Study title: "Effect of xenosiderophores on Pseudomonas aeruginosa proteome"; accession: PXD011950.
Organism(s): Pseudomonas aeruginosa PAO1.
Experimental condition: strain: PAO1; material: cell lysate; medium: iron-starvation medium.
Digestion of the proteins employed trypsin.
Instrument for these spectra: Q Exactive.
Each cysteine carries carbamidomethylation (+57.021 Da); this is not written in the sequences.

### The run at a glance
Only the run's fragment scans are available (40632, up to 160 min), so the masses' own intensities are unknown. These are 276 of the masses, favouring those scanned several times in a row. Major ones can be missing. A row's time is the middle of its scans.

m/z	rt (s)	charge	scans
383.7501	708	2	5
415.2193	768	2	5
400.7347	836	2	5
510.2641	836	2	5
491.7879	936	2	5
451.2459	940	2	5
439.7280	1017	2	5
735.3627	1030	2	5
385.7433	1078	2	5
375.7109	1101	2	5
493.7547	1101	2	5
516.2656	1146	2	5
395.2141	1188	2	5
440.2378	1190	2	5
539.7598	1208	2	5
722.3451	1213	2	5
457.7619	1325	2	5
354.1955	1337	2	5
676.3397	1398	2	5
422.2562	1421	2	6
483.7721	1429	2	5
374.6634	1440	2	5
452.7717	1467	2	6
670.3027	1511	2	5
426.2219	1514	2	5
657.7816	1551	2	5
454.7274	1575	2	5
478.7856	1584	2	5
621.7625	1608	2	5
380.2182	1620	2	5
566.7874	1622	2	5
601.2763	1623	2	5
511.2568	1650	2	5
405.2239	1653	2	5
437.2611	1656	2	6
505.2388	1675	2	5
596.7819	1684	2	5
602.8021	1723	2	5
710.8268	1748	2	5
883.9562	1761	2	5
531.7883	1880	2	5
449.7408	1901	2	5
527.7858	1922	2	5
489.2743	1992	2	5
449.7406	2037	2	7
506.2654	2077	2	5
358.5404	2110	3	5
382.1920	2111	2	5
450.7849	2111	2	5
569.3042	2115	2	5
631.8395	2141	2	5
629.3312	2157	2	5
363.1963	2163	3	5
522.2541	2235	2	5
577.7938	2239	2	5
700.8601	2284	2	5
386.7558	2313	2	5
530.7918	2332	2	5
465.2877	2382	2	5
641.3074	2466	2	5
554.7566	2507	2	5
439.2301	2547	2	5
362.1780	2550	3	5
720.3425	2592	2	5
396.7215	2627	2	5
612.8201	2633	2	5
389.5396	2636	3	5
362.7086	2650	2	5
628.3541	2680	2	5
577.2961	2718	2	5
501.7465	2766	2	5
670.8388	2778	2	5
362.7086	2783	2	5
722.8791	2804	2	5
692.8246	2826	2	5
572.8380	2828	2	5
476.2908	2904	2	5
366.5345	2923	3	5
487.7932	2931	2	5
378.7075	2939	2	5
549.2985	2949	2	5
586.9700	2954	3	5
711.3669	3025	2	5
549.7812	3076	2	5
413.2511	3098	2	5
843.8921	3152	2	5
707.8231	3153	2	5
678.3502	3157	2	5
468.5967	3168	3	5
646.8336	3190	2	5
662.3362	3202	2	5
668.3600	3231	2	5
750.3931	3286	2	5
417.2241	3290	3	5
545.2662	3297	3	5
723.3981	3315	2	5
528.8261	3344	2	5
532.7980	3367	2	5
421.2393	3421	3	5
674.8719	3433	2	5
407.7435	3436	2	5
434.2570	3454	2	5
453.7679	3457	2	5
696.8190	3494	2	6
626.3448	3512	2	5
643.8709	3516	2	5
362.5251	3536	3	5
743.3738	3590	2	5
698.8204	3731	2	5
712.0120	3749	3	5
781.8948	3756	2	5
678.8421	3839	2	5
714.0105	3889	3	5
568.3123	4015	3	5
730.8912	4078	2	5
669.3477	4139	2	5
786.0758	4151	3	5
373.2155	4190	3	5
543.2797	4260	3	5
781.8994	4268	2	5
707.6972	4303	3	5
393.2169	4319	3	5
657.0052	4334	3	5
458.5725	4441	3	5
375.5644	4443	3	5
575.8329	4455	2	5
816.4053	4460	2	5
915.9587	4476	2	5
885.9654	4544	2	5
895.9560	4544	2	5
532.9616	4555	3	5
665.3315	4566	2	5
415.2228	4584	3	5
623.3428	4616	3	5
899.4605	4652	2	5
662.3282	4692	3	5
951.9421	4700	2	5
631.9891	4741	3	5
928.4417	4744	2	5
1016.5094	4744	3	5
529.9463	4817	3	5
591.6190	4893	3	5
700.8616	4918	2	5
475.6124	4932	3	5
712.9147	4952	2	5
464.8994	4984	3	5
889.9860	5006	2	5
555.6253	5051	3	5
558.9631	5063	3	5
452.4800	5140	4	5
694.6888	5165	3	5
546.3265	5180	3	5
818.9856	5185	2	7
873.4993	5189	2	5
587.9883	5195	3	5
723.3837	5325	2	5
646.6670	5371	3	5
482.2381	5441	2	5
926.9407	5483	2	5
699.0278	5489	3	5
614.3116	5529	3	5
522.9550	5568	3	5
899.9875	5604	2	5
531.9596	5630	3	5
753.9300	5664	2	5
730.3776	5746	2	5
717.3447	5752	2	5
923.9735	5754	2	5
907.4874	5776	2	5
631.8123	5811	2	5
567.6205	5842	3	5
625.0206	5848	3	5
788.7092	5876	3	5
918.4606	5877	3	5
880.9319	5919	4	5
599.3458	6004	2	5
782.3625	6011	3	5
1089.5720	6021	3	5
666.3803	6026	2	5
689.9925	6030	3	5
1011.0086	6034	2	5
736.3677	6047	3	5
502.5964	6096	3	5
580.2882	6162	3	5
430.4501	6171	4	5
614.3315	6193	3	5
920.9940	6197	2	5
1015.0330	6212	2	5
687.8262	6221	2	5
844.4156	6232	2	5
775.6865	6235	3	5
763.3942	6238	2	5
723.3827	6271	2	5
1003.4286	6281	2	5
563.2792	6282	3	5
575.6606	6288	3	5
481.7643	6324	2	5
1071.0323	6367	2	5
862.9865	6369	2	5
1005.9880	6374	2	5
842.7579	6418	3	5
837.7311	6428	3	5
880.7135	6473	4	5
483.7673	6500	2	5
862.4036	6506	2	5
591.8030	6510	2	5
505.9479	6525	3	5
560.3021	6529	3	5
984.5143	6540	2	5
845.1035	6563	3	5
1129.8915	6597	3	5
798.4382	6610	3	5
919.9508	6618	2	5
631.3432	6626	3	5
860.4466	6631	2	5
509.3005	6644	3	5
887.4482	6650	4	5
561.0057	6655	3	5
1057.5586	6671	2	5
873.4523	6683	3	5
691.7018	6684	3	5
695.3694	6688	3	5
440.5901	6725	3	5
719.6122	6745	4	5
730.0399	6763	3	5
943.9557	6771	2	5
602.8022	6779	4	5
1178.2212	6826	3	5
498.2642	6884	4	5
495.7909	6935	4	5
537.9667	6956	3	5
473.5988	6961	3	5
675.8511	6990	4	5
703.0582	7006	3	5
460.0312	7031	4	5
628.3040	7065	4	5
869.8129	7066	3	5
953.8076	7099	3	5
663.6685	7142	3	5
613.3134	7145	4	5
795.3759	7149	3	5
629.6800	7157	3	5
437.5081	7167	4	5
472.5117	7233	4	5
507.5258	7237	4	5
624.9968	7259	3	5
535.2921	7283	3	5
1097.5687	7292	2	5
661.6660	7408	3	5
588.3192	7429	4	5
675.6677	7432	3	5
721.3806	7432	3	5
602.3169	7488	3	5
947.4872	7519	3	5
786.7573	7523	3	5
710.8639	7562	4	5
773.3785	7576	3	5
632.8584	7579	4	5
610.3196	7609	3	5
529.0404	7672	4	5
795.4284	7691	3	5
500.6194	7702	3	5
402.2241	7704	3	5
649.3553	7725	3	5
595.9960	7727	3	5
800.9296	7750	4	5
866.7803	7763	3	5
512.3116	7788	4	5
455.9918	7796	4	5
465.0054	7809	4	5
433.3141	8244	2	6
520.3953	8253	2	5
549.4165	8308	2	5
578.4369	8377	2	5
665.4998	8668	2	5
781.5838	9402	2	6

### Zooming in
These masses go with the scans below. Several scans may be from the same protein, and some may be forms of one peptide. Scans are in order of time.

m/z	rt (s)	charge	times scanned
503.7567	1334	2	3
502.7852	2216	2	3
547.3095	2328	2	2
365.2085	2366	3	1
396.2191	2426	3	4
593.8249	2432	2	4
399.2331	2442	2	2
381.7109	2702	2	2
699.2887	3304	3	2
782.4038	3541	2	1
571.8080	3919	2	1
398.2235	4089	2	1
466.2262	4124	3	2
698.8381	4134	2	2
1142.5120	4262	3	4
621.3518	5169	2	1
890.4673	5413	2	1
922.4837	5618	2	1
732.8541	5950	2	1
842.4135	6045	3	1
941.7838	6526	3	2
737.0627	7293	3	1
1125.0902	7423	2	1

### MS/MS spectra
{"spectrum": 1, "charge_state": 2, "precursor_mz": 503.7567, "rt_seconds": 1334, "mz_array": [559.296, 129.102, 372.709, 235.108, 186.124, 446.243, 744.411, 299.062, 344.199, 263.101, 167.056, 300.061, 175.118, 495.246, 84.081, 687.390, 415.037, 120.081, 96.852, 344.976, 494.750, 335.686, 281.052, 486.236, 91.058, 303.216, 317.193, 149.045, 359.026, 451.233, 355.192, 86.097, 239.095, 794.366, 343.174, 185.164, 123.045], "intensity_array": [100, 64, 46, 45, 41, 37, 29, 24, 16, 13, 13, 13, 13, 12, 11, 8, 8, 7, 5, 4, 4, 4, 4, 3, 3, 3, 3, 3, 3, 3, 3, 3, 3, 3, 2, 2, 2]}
Fragment assignments: y1 +R = 175.118, y3 +AA = 317.193, y6 +GGQ = 559.296, y7 +K = 687.390, y7 2+ = 344.199, y8 +G = 744.411, y8 2+ = 372.709, y9 2+ +F = 446.243, b2 +DF = 263.101, y7-NH3 2+ = 335.686, a2 = 235.108, p-H2O 2+ = 494.750, p-NH3 2+ = 495.246, internal GK = 186.124, imm. K-NH3 = 84.081, imm. F = 120.081
Candidates, best first:
1. DFGKGGQAAR (99%)

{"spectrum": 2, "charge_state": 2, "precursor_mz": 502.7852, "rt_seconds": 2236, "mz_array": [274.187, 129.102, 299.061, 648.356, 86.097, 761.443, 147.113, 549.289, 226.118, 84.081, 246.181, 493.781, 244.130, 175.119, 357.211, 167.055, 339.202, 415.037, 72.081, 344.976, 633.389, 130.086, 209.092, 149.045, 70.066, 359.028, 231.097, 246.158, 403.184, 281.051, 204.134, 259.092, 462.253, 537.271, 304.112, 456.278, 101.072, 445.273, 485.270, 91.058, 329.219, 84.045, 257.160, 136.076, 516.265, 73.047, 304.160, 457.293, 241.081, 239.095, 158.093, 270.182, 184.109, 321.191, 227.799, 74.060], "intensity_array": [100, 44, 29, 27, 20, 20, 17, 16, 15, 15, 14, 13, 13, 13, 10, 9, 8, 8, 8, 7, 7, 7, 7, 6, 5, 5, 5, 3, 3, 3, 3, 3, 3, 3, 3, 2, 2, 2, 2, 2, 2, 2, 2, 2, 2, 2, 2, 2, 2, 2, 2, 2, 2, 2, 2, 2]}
Fragment assignments: y1 +K = 147.113, y2 +V = 246.181, y4 +SE = 462.253, y5 +S = 549.289, y6 +V = 648.356, y7 +L = 761.443, y8 2+ +K = 445.273, b2 +DK = 244.130, b3 +L = 357.211, b4 +V = 456.278, y1-H2O = 129.102, y1-NH3 = 130.086, b2-H2O = 226.118, b3-H2O = 339.202, a3 = 329.219, p-H2O 2+ = 493.781, internal SSE = 304.112, internal VSSE = 403.184, imm. V = 72.081, imm. E-H2O = 84.045, imm. K-NH3 = 84.081, imm. L/I = 86.097
Candidates, best first:
1. DKLVSSEVK (99%)

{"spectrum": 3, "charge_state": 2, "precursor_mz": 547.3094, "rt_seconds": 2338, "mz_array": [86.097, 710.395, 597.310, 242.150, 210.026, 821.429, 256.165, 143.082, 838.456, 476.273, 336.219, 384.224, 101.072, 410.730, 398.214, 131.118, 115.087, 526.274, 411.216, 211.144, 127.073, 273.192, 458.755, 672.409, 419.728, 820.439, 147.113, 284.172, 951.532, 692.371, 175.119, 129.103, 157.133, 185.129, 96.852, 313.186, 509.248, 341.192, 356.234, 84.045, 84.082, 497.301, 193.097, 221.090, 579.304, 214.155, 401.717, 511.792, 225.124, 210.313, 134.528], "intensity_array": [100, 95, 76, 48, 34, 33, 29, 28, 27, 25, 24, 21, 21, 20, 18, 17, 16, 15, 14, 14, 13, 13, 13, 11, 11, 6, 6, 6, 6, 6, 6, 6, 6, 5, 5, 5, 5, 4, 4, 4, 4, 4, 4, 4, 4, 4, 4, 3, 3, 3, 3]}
Fragment assignments: y1 +K = 147.113, y2 +H = 284.172, y3 +G = 341.192, y4 +G = 398.214, y5 +Q = 526.274, y6 +A = 597.310, y7 +L = 710.395, y8 +Q = 838.456, y8 2+ = 419.728, y9 +L = 951.532, y9 2+ = 476.273, y10 2+ +A = 511.792, b2 +AA = 143.082, b3 +L = 256.165, b4 +Q = 384.224, y1-H2O = 129.103, y5-NH3 = 509.248, y8-NH3 = 821.429, y8-NH3 2+ = 411.216, a2 = 115.087, internal AL-CO = 157.133, internal AL = 185.129, internal LQ-CO = 214.155, internal LQ = 242.150, internal ALQ = 313.186, imm. Q-NH3 = 84.045, imm. K-NH3 = 84.082, imm. L/I = 86.097, imm. Q = 101.072
Candidates, best first:
1. AALQLAQGGHK (99%)

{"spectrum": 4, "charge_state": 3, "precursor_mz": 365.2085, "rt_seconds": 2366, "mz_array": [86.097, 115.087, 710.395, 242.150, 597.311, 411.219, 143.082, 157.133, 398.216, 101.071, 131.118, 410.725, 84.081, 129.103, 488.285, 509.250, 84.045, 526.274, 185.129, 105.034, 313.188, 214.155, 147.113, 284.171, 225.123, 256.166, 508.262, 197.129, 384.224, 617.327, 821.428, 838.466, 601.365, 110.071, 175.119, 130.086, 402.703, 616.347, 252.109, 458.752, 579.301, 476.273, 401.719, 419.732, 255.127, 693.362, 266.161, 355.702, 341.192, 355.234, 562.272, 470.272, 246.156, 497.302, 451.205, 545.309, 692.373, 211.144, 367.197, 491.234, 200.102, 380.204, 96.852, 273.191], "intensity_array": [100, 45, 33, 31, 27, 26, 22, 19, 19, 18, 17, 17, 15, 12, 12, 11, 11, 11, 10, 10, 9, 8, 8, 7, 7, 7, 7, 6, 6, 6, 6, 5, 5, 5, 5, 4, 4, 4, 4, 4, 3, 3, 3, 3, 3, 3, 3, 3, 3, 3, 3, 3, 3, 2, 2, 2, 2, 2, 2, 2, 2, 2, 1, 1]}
The same neutral mass as scan 3, in a different charge state and at about the same time. Shared peaks include that scan's y2, y3, y4, y5, y6, y7, y8 2+ and y9 2+.
Fragment assignments: y1 +K = 147.113, y2 +H = 284.171, y3 +G = 341.192, y4 +G = 398.216, y5 +Q = 526.274, y6 +A = 597.311, y7 +L = 710.395, y7 2+ = 355.702, y8 2+ +Q = 419.732, y9 2+ +L = 476.273, b2 +AA = 143.082, b3 +L = 256.166, b4 +Q = 384.224, y1-H2O = 129.103, y1-NH3 = 130.086, y2-H2O = 266.161, y4-H2O = 380.204, y5-NH3 = 509.250, y5-NH3 2+ = 255.127, y7-NH3 = 693.362, y8-NH3 = 821.428, y8-NH3 2+ = 411.219, b4-NH3 = 367.197, a2 = 115.087, internal AL-CO = 157.133, internal AL = 185.129, internal AQ = 200.102, internal LQ-CO = 214.155, internal LQ = 242.150, internal GGH = 252.109, internal ALQ = 313.188, internal LQL = 355.234, imm. Q-NH3 = 84.045, imm. K-NH3 = 84.081, imm. L/I = 86.097, imm. Q = 101.071, imm. H = 110.071
Candidates, best first:
1. AALQLAQGGHK (99%)

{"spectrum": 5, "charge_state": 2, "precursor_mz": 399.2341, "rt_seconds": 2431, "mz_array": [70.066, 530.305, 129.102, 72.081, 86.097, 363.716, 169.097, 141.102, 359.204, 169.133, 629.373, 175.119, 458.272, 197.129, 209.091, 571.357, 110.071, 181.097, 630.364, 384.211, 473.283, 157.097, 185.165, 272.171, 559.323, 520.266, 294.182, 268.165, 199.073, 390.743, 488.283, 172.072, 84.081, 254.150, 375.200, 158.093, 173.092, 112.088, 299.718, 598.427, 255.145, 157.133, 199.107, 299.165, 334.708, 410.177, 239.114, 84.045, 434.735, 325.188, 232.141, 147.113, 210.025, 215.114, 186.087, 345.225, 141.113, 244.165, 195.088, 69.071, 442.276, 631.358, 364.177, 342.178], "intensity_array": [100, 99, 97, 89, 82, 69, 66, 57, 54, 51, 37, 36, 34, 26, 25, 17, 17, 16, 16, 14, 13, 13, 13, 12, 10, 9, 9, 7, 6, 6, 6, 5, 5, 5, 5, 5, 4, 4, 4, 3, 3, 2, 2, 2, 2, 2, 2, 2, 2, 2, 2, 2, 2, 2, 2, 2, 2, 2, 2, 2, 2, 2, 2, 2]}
Fragment assignments: y1 +R = 175.119, y2 +G = 232.141, y3 +L = 345.225, y5 +GA = 473.283, y6 +G = 530.305, y7 +V = 629.373, y8 2+ +P = 363.716, b2 +AP = 169.097, b3 +V = 268.165, b4 +G = 325.188, y1-NH3 = 158.093, y2-NH3 = 215.114, a2 = 141.102, internal VG-CO = 129.102, internal VG = 157.097, internal PV-CO = 169.133, internal GGA = 186.087, internal PV = 197.129, internal PVG = 254.150, imm. P = 70.066, imm. V = 72.081, imm. L/I = 86.097, imm. R-NH3 = 112.088
Candidates, best first:
1. APVGGALGR (99%)

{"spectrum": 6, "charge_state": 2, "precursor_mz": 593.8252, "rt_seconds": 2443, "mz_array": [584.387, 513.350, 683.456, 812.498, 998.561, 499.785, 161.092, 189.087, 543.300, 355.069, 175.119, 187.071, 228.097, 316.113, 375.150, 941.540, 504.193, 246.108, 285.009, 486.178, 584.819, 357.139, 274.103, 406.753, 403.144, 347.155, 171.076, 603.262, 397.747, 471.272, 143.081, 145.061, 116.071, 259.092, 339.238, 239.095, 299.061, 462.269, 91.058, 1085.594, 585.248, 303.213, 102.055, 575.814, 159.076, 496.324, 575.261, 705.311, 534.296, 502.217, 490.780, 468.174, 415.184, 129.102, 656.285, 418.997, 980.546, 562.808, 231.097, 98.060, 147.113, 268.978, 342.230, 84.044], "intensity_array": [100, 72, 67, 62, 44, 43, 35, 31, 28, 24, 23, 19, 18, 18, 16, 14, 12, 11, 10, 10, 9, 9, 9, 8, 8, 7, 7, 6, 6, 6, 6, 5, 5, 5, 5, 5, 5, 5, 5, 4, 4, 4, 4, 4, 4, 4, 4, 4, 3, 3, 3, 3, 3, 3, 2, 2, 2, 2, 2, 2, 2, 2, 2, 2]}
Fragment assignments: y1 +R = 175.119, y2 +K = 303.213, y4 +PL = 513.350, y5 +A = 584.387, y6 +V = 683.456, y6 2+ = 342.230, y7 +E = 812.498, y7 2+ = 406.753, y8 +E = 941.540, y8 2+ = 471.272, y9 +G = 998.561, y9 2+ = 499.785, y10 +S = 1085.594, y10 2+ = 543.300, b2 +TS = 189.087, b3 +G = 246.108, b4 +E = 375.150, b5 +E = 504.193, b6 +V = 603.262, y4-NH3 = 496.324, y7-H2O 2+ = 397.747, y8-H2O 2+ = 462.269, y9-H2O = 980.546, y9-H2O 2+ = 490.780, y10-H2O 2+ = 534.296, b2-H2O = 171.076, b3-H2O = 228.097, b4-H2O = 357.139, b5-H2O = 486.178, b6-H2O = 585.248, b7-H2O = 656.285, a2 = 161.092, a4 = 347.155, p-H2O 2+ = 584.819, internal SG = 145.061, internal GE-CO = 159.076, internal GE = 187.071, internal EE-CO = 231.097, internal EE = 259.092, internal SGE = 274.103, internal GEE = 316.113, internal PLK = 339.238, internal SGEE = 403.144, internal GEEV = 415.184, imm. E-H2O = 84.044, imm. E = 102.055
Candidates, best first:
1. TSGEEVAPLKR (99%)

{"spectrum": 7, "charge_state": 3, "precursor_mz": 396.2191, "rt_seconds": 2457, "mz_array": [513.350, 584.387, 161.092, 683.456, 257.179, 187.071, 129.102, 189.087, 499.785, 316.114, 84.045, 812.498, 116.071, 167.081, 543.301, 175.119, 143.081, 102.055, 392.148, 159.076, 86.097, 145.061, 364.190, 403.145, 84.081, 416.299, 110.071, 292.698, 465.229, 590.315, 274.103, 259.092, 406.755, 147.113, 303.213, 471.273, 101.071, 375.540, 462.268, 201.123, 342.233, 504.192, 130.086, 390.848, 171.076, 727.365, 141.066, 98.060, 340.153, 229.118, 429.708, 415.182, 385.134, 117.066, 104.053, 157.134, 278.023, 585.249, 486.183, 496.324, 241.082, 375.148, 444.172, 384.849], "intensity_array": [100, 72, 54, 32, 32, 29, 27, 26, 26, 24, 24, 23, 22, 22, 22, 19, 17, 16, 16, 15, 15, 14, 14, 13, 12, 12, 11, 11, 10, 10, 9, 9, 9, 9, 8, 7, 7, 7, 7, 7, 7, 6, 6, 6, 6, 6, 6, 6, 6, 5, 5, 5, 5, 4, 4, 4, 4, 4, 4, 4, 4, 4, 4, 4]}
The same neutral mass as scan 6, at another charge and at about the same time. Shared peaks include that scan's y5, y6, y6 2+, y7, y7 2+, y8 2+, y9 2+ and y10 2+.
Fragment assignments: y1 +R = 175.119, y2 +K = 303.213, y3 +L = 416.299, y4 +P = 513.350, y4 2+ = 257.179, y5 +A = 584.387, y5 2+ = 292.698, y6 +V = 683.456, y6 2+ = 342.233, y7 +E = 812.498, y7 2+ = 406.755, y8 2+ +E = 471.273, y9 2+ +G = 499.785, y10 2+ +S = 543.301, b2 +TS = 189.087, b4 +GE = 375.148, b5 +E = 504.192, y4-NH3 = 496.324, y8-H2O 2+ = 462.268, b2-H2O = 171.076, b5-H2O = 486.183, b6-H2O = 585.249, a2 = 161.092, internal SG-CO = 117.066, internal SG = 145.061, internal GE-CO = 159.076, internal GE = 187.071, internal EV-CO = 201.123, internal EV = 229.118, internal EE-H2O = 241.082, internal EE = 259.092, internal SGE = 274.103, internal GEE = 316.114, internal SGEE = 403.145, internal GEEV = 415.182, imm. E-H2O = 84.045, imm. K-NH3 = 84.081, imm. L/I = 86.097, imm. E = 102.055
Candidates, best first:
1. TSGEEVAPLKR (99%)

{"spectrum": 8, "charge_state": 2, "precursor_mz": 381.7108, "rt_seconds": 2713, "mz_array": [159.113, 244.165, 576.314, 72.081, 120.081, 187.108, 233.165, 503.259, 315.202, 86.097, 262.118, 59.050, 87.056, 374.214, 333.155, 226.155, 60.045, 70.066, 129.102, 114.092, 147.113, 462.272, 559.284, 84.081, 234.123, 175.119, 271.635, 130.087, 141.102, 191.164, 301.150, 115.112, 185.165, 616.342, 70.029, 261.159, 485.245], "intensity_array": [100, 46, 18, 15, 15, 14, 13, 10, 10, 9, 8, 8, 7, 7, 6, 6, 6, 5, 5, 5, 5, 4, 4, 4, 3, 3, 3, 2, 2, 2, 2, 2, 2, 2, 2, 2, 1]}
Fragment assignments: y1 +K = 147.113, y2 +P = 244.165, y3 +A = 315.202, y4 +F = 462.272, y5 +N = 576.314, b2 +SV = 187.108, b3 +N = 301.150, y1-H2O = 129.102, y1-NH3 = 130.087, y2-H2O = 226.155, y5-NH3 = 559.284, a1 = 60.045, a2 = 159.113, internal NF-CO = 234.123, internal NF = 262.118, internal NFA = 333.155, imm. P = 70.066, imm. V = 72.081, imm. K-NH3 = 84.081, imm. N = 87.056, imm. F = 120.081
Candidates, best first:
1. SVNFAPK (99%)

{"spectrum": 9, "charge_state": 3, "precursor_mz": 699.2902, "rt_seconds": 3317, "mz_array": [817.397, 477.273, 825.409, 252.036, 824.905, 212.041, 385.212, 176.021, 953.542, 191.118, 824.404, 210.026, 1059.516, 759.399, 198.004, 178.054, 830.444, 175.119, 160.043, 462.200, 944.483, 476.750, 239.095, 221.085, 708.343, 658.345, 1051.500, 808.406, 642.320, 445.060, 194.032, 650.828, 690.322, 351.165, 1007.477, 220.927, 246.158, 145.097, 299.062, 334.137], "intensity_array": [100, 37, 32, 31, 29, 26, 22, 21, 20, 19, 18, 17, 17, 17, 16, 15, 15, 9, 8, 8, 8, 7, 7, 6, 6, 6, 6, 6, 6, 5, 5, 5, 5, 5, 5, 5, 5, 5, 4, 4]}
Fragment assignments: no ion series assigned
Candidates, best first: not identified

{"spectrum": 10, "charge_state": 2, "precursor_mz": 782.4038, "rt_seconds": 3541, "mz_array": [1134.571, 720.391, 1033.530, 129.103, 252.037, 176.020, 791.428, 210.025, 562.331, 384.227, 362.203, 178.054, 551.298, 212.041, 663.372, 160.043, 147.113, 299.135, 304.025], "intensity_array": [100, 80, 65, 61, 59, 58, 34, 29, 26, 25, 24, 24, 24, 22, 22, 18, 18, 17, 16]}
Fragment assignments: y1 +K = 147.113, y3 +TN = 362.203, y6 +TSL = 663.372, y7 +G = 720.391, y8 +A = 791.428, y10 +NQ = 1033.530, y11 +T = 1134.571, y1-H2O = 129.103, b4-H2O = 299.135
Candidates, best first:
1. AGTSLTNQAGTSLTNK (90%)

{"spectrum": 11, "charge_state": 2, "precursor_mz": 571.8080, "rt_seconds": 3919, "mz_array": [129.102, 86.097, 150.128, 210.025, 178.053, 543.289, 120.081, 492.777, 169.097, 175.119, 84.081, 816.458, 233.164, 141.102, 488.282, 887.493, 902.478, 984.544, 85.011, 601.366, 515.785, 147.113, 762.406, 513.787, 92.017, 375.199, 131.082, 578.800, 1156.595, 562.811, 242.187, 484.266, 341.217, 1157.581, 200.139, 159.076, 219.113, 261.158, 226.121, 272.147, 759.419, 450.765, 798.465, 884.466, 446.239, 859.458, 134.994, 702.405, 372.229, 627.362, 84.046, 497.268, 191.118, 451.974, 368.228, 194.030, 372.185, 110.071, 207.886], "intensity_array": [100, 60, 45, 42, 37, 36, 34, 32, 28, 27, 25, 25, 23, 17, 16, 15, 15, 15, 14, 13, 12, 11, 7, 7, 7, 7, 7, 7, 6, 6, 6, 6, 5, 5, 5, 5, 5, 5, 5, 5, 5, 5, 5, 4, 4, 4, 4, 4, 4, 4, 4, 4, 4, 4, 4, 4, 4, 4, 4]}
Fragment assignments: y1 +R = 175.119, y3 +AE = 375.199, y4 +L = 488.282, y5 +L = 601.366, y7 +NT = 816.458, y8 +A = 887.493, y9 +P = 984.544, y9 2+ = 492.777, b2 +SA = 159.076, y9-NH3 2+ = 484.266, a2 = 131.082, p-H2O 2+ = 562.811, internal PANTL = 497.268, imm. E-H2O = 84.046, imm. L/I = 86.097
Candidates, best first:
1. SAPANTLLAER (90%)

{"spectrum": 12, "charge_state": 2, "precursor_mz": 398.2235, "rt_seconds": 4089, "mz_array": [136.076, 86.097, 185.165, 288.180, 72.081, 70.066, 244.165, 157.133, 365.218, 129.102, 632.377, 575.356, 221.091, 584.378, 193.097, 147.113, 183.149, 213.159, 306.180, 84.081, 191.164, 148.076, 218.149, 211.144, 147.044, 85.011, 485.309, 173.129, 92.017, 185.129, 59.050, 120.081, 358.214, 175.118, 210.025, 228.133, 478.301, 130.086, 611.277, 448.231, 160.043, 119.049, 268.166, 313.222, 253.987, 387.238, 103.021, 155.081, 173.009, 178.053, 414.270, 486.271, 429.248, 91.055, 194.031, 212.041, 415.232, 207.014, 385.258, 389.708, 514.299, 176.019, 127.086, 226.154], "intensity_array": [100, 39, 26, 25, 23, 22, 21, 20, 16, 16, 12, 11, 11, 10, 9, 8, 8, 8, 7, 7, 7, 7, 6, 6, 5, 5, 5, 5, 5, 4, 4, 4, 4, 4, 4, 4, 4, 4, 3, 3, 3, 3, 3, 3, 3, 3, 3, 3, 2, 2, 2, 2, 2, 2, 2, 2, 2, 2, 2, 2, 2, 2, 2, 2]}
Fragment assignments: y1 +K = 147.113, y2 +A = 218.149, y3 +F = 365.218, y4 +I = 478.301, y5 +P = 575.356, y5 2+ = 288.180, y6 +G = 632.377, b2 +YG = 221.091, y1-H2O = 129.102, y1-NH3 = 130.086, a2 = 193.097, p-NH3 2+ = 389.708, internal GP-CO = 127.086, internal GP = 155.081, internal PI-CO = 183.149, internal PI = 211.144, internal GPI = 268.166, internal PIF = 358.214, internal GPIF = 415.232, internal PIFA = 429.248, imm. P = 70.066, imm. K-NH3 = 84.081, imm. L/I = 86.097, imm. F = 120.081, imm. Y = 136.076
Candidates, best first:
1. YGPIFAK (99%)

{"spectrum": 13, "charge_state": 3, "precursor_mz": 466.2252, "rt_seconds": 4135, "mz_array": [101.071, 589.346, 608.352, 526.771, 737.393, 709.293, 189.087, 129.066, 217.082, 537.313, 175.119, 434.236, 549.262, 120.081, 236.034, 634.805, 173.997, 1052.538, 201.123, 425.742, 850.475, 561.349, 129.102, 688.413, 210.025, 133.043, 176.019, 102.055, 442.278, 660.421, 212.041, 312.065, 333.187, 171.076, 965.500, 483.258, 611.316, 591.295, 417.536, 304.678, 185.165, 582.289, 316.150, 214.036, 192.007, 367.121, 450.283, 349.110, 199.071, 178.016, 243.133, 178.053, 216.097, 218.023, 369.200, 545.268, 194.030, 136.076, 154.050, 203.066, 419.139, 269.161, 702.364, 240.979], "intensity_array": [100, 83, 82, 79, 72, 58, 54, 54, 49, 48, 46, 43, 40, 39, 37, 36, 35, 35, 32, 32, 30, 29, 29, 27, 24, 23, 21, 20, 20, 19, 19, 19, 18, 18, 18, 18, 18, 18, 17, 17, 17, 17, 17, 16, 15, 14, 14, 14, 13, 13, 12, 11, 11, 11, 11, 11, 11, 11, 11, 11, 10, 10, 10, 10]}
Fragment assignments: y1 +R = 175.119, y3 +FK = 450.283, y4 +S = 537.313, y4 2+ = 269.161, y5 +A = 608.352, y5 2+ = 304.678, y6 +E = 737.393, y6 2+ = 369.200, y7 +L = 850.475, y7 2+ = 425.742, y8 +D = 965.500, y8 2+ = 483.258, y9 +S = 1052.538, y9 2+ = 526.771, y10 2+ +E = 591.295, y11 2+ +S = 634.805, b2 +GA = 129.066, b3 +S = 216.097, y10-H2O 2+ = 582.289, a2 = 101.071, internal SE-CO = 189.087, internal SE-H2O = 199.071, internal SD = 203.066, internal SE = 217.082, internal LE = 243.133, internal SDL = 316.150, internal SESD = 419.139, internal ASFK = 434.236, imm. E = 102.055, imm. F = 120.081
Candidates, best first:
1. GASESDLEASFKR (90%)

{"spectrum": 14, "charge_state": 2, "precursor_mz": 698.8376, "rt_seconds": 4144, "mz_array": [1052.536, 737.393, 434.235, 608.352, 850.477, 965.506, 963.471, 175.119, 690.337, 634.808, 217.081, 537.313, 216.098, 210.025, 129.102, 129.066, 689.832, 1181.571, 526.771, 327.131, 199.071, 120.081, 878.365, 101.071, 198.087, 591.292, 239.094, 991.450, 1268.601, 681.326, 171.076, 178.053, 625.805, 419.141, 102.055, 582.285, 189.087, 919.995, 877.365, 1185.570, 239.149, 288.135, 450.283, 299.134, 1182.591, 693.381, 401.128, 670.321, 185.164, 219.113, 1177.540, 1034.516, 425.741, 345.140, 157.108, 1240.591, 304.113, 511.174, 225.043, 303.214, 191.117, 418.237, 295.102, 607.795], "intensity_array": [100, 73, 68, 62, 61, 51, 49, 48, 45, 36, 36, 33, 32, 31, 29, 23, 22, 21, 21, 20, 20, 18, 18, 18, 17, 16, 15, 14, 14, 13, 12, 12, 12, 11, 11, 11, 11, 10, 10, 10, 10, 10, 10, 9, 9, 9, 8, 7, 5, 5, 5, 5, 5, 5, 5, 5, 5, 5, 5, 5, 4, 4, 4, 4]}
The same neutral mass as scan 13, in a different charge state and at about the same time. Shared peaks include scan 13's y6, y7, y7 2+, y8, y9, y9 2+, y10 2+ and y11 2+.
Fragment assignments: y1 +R = 175.119, y2 +K = 303.214, y3 +F = 450.283, y4 +S = 537.313, y5 +A = 608.352, y6 +E = 737.393, y7 +L = 850.477, y7 2+ = 425.741, y8 +D = 965.506, y9 +S = 1052.536, y9 2+ = 526.771, y10 +E = 1181.571, y10 2+ = 591.292, y11 +S = 1268.601, y11 2+ = 634.808, y12 2+ +A = 670.321, b2 +GA = 129.066, b3 +S = 216.098, b4 +E = 345.140, y1-H2O = 157.108, y9-H2O = 1034.516, y10-H2O 2+ = 582.285, y11-H2O 2+ = 625.805, b3-H2O = 198.087, b4-H2O = 327.131, a2 = 101.071, p-H2O 2+ = 689.832, internal SE-CO = 189.087, internal SE-H2O = 199.071, internal SE = 217.081, internal SES = 304.113, internal SESD = 419.141, imm. E = 102.055, imm. F = 120.081
Candidates, best first:
1. GASESDLEASFKR (99%)

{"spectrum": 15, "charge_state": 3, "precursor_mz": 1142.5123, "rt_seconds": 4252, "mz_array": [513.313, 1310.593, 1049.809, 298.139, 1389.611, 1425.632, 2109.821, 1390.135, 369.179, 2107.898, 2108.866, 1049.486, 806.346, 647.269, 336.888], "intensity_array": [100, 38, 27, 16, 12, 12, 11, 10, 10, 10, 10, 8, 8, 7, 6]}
Fragment assignments: no ion series assigned
Candidates, best first: no confident match

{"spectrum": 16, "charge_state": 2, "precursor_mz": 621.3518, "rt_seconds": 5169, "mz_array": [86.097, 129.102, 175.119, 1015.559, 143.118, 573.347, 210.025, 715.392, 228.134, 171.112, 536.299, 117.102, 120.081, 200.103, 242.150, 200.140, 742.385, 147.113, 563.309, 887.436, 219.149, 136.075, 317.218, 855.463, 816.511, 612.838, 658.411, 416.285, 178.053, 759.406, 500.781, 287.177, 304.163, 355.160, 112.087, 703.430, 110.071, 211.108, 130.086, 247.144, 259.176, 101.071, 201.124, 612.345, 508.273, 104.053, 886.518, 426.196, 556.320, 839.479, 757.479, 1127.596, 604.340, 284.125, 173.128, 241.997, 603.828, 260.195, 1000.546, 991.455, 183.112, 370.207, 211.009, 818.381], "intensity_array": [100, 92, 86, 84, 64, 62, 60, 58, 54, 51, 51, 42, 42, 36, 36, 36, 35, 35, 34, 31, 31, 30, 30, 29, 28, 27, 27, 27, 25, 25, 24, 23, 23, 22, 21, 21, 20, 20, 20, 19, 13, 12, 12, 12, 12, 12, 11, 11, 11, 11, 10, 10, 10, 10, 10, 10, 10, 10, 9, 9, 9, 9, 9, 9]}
Fragment assignments: y1 +R = 175.119, y2 +E = 304.163, y4 +LR = 573.347, y6 +AD = 759.406, y8 +QL = 1000.546, y8 2+ = 500.781, y9 2+ +A = 536.299, b2 +GI = 171.112, b3 +A = 242.150, b4 +Q = 370.207, y4-NH3 = 556.320, y6-NH3 = 742.385, y7-NH3 = 855.463, a2 = 143.118, p-H2O 2+ = 612.345, p-NH3 2+ = 612.838, imm. L/I = 86.097, imm. Q = 101.071, imm. R-NH3 = 112.087
Candidates, best first:
1. GIAQLADLRER (99%)

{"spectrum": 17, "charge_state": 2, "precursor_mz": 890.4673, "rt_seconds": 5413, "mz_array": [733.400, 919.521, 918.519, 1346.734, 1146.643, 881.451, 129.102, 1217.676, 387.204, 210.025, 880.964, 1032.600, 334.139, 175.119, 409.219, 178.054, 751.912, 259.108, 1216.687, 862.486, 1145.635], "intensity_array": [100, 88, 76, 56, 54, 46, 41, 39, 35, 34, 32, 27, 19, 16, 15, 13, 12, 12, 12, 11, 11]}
Fragment assignments: no ion series assigned
Candidates, best first: unassigned

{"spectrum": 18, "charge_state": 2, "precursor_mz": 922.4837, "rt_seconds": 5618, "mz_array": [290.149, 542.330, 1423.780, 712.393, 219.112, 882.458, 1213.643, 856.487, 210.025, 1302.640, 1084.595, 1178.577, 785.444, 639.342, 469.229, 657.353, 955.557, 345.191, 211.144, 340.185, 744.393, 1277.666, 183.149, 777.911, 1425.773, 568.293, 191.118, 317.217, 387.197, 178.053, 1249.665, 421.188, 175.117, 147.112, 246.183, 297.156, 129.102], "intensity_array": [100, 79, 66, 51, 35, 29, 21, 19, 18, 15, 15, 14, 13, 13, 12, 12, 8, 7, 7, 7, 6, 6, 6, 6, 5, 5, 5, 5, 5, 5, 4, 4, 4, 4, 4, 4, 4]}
Fragment assignments: y1 +K = 147.112, y2 +V = 246.183, y3 +A = 317.217, y5 +PQ = 542.330, y6 +D = 657.353, y7 +K = 785.444, y8 +A = 856.487, y9 +V = 955.557, y10 +E = 1084.595, y11 +E = 1213.643, y13 +PI = 1423.780, y13 2+ = 712.393, y14 2+ +M = 777.911, b2 +FA = 219.112, b3 +A = 290.149, b4 +M = 421.188, b12 = 1302.640, y1-H2O = 129.102, y6-H2O = 639.342, a2 = 191.118, internal PI-CO = 183.149, internal PI = 211.144, internal PQA = 297.156, internal PIE = 340.185, internal PIEE = 469.229, internal PIEEV = 568.293
Candidates, best first:
1. FAAMPIEEVAKDPQAVK (99%)

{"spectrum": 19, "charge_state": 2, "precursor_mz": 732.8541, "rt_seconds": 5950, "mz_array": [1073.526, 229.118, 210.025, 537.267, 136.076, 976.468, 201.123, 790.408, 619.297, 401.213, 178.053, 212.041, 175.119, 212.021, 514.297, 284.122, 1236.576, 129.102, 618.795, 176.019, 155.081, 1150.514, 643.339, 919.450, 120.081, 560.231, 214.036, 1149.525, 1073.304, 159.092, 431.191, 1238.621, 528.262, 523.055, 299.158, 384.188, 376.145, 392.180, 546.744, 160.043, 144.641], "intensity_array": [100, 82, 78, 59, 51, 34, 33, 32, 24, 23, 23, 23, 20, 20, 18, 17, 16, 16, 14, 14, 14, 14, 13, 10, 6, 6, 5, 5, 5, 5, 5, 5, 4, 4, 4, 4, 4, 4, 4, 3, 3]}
Fragment assignments: y1 +R = 175.119, y3 +PE = 401.213, y4 +L = 514.297, y5 +E = 643.339, y6 +F = 790.408, y7 +E = 919.450, y8 +G = 976.468, y9 +P = 1073.526, y9 2+ = 537.267, y10 +Y = 1236.576, y10 2+ = 618.795, b2 +VE = 229.118, b3 +Y = 392.180, y3-NH3 = 384.188, y9-H2O 2+ = 528.262, a2 = 201.123, internal PG = 155.081, internal PGE = 284.122, internal PGEF = 431.191, internal PGEFE = 560.231, imm. F = 120.081, imm. Y = 136.076
Candidates, best first:
1. VEYPGEFELPER (99%)

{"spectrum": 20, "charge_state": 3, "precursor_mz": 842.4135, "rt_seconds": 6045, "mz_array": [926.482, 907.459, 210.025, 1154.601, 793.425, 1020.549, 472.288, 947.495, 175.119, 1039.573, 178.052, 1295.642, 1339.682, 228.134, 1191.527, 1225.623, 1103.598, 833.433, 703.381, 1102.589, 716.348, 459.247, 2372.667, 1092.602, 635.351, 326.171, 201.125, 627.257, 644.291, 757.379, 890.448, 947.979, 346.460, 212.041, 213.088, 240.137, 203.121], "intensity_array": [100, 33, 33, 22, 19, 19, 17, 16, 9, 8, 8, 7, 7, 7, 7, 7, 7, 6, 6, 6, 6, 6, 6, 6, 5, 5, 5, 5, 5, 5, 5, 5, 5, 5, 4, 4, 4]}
Fragment assignments: no ion series assigned
Candidates, best first: none found

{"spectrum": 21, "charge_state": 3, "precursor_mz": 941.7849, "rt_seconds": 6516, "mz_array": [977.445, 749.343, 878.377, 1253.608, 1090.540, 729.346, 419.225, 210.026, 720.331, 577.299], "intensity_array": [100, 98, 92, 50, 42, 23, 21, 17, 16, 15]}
Fragment assignments: y5 = 419.225, y7 +SA = 577.299, y9 +GD = 749.343, y10 +E = 878.377, y11 +V = 977.445, y12 +I = 1090.540, y13 +Y = 1253.608, b13 2+ = 729.346, b13-H2O 2+ = 720.331
Candidates, best first:
1. LADCQEKDPALSELYIVEGDSAGGSAK (90%)

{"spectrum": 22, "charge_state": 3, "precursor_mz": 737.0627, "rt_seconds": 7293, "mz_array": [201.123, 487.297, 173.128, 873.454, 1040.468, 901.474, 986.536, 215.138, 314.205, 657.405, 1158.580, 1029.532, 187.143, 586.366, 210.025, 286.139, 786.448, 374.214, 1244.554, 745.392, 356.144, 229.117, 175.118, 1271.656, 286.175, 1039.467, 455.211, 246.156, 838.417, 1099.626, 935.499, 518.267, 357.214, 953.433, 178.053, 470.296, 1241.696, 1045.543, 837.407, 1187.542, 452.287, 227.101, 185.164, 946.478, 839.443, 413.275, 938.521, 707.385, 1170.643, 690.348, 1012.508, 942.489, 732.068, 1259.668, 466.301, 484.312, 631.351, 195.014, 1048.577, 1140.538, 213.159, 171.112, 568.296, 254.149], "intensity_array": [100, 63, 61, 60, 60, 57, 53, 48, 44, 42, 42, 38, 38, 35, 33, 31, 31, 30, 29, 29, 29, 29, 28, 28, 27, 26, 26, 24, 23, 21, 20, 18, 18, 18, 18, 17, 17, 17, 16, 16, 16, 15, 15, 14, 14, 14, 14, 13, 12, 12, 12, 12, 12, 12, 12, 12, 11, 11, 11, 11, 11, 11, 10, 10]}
Fragment assignments: y1 +R = 175.118, y2 +A = 246.156, y3 +Q = 374.214, y4 +L = 487.297, y5 +V = 586.366, y6 +A = 657.405, y7 +E = 786.448, y8 +D = 901.474, y9 +Q = 1029.532, y10 +E = 1158.580, y11 +L = 1271.656, b2 +TV = 201.123, b3 +L = 314.205, b4 +V = 413.275, b5 +A = 484.312, b8 +PEE = 839.443, b9 +V = 938.521, y9-NH3 = 1012.508, b5-H2O = 466.301, a2 = 173.128, internal VA = 171.112, internal VL-CO = 185.164, internal VL = 213.159, internal PE = 227.101, internal EV = 229.117, internal PEE = 356.144, internal PEEV = 455.211, internal PEEVL = 568.296
Candidates, best first:
1. TVLVAPEEVLEQDEAVLQAR (99%)

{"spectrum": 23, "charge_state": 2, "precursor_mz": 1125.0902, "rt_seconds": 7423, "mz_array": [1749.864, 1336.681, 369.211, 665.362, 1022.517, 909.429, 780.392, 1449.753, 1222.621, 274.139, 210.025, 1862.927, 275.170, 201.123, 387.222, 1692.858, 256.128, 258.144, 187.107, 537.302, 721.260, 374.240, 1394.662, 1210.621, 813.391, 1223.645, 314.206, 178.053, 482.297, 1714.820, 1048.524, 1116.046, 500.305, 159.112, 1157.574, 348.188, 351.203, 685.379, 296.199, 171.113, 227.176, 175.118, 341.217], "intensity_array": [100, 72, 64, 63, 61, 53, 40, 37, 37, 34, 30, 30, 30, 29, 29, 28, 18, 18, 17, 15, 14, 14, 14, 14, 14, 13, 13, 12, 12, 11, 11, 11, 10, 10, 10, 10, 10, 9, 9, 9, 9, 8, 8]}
Fragment assignments: y2 +QK = 275.170, y3 +V = 374.240, y4 +Y = 537.302, y6 +GA = 665.362, y7 +D = 780.392, y8 +E = 909.429, y9 +L = 1022.517, y11 +SL = 1222.621, y12 +N = 1336.681, y13 +L = 1449.753, y15 +DQ = 1692.858, y16 +G = 1749.864, y17 +L = 1862.927, b2 +SV = 187.107, b3 +S = 274.139, b4 +L = 387.222, b5 +L = 500.305, y2-NH3 = 258.144, b3-H2O = 256.128, b4-H2O = 369.211, b5-H2O = 482.297, b12-NH3 = 1210.621, a2 = 159.112, internal LG = 171.113, internal SL = 201.123, internal LL = 227.176, internal SLL-H2O = 296.199, internal SLL = 314.206
Candidates, best first:
1. SVSLLGDQLNSLLEDGAYVQK (99%)

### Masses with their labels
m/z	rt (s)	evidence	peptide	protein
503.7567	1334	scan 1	DFGKGGQAAR	sdhA
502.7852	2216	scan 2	DKLVSSEVK	gyrB
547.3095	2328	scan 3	AALQLAQGGHK	sdhA
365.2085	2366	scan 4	AALQLAQGGHK	sdhA
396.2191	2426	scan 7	TSGEEVAPLKR	sdhA
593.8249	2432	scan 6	TSGEEVAPLKR	sdhA
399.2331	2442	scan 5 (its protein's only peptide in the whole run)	APVGGALGR	Probable major facilitator superfamily (MFS) transporter (Q9HYQ9) (rests on one peptide)
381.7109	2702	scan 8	SVNFAPK	sdhA
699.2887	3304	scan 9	unassigned	-
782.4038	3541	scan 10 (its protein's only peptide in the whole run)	AGTSLTNQAGTSLTNK	Uncharacterized protein (Q9I1A6) (rests on one peptide)
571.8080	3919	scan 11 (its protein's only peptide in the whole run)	SAPANTLLAER	Lipoprotein (Q9I771) (rests on one peptide)
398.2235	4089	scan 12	YGPIFAK	ccoP1
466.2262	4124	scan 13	GASESDLEASFKR	sdhA
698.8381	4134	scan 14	GASESDLEASFKR	sdhA
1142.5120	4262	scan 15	unassigned	-
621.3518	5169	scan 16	GIAQLADLRER	sdhA
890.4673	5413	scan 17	unassigned	-
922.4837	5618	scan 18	FAAMPIEEVAKDPQAVK	ccoP1
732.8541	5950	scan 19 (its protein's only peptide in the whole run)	VEYPGEFELPER	truA (rests on one peptide)
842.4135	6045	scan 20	unassigned	-
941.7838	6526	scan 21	LADCQEKDPALSELYIVEGDSAGGSAK	gyrB
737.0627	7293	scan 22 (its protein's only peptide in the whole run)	TVLVAPEEVLEQDEAVLQAR	asparagine synthase (glutamine-hydrolyzing) (Q9I231) (rests on one peptide)
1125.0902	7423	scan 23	SVSLLGDQLNSLLEDGAYVQK	gyrB

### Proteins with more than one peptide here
- Scans 1, 3, 4, 6, 7, 8, 13, 14 and 16: 6 peptides of Succinate dehydrogenase flavoprotein subunit (sdhA, Q9I3D5). These scans cover residues 23-33, 127-136, 433-445, 453-463, 485-495 and 572-578 of its 590 residues.
- Scans 2, 21 and 23: 3 peptides of DNA gyrase subunit B (gyrB, Q9I7C2). These scans cover residues 340-348, 409-435 and 691-711 of its 806 residues.
- Scans 12 and 18: 2 peptides of Cbb3-type cytochrome c oxidase subunit (ccoP1, Q9I3G5). These scans cover residues 119-142 of its 318 residues.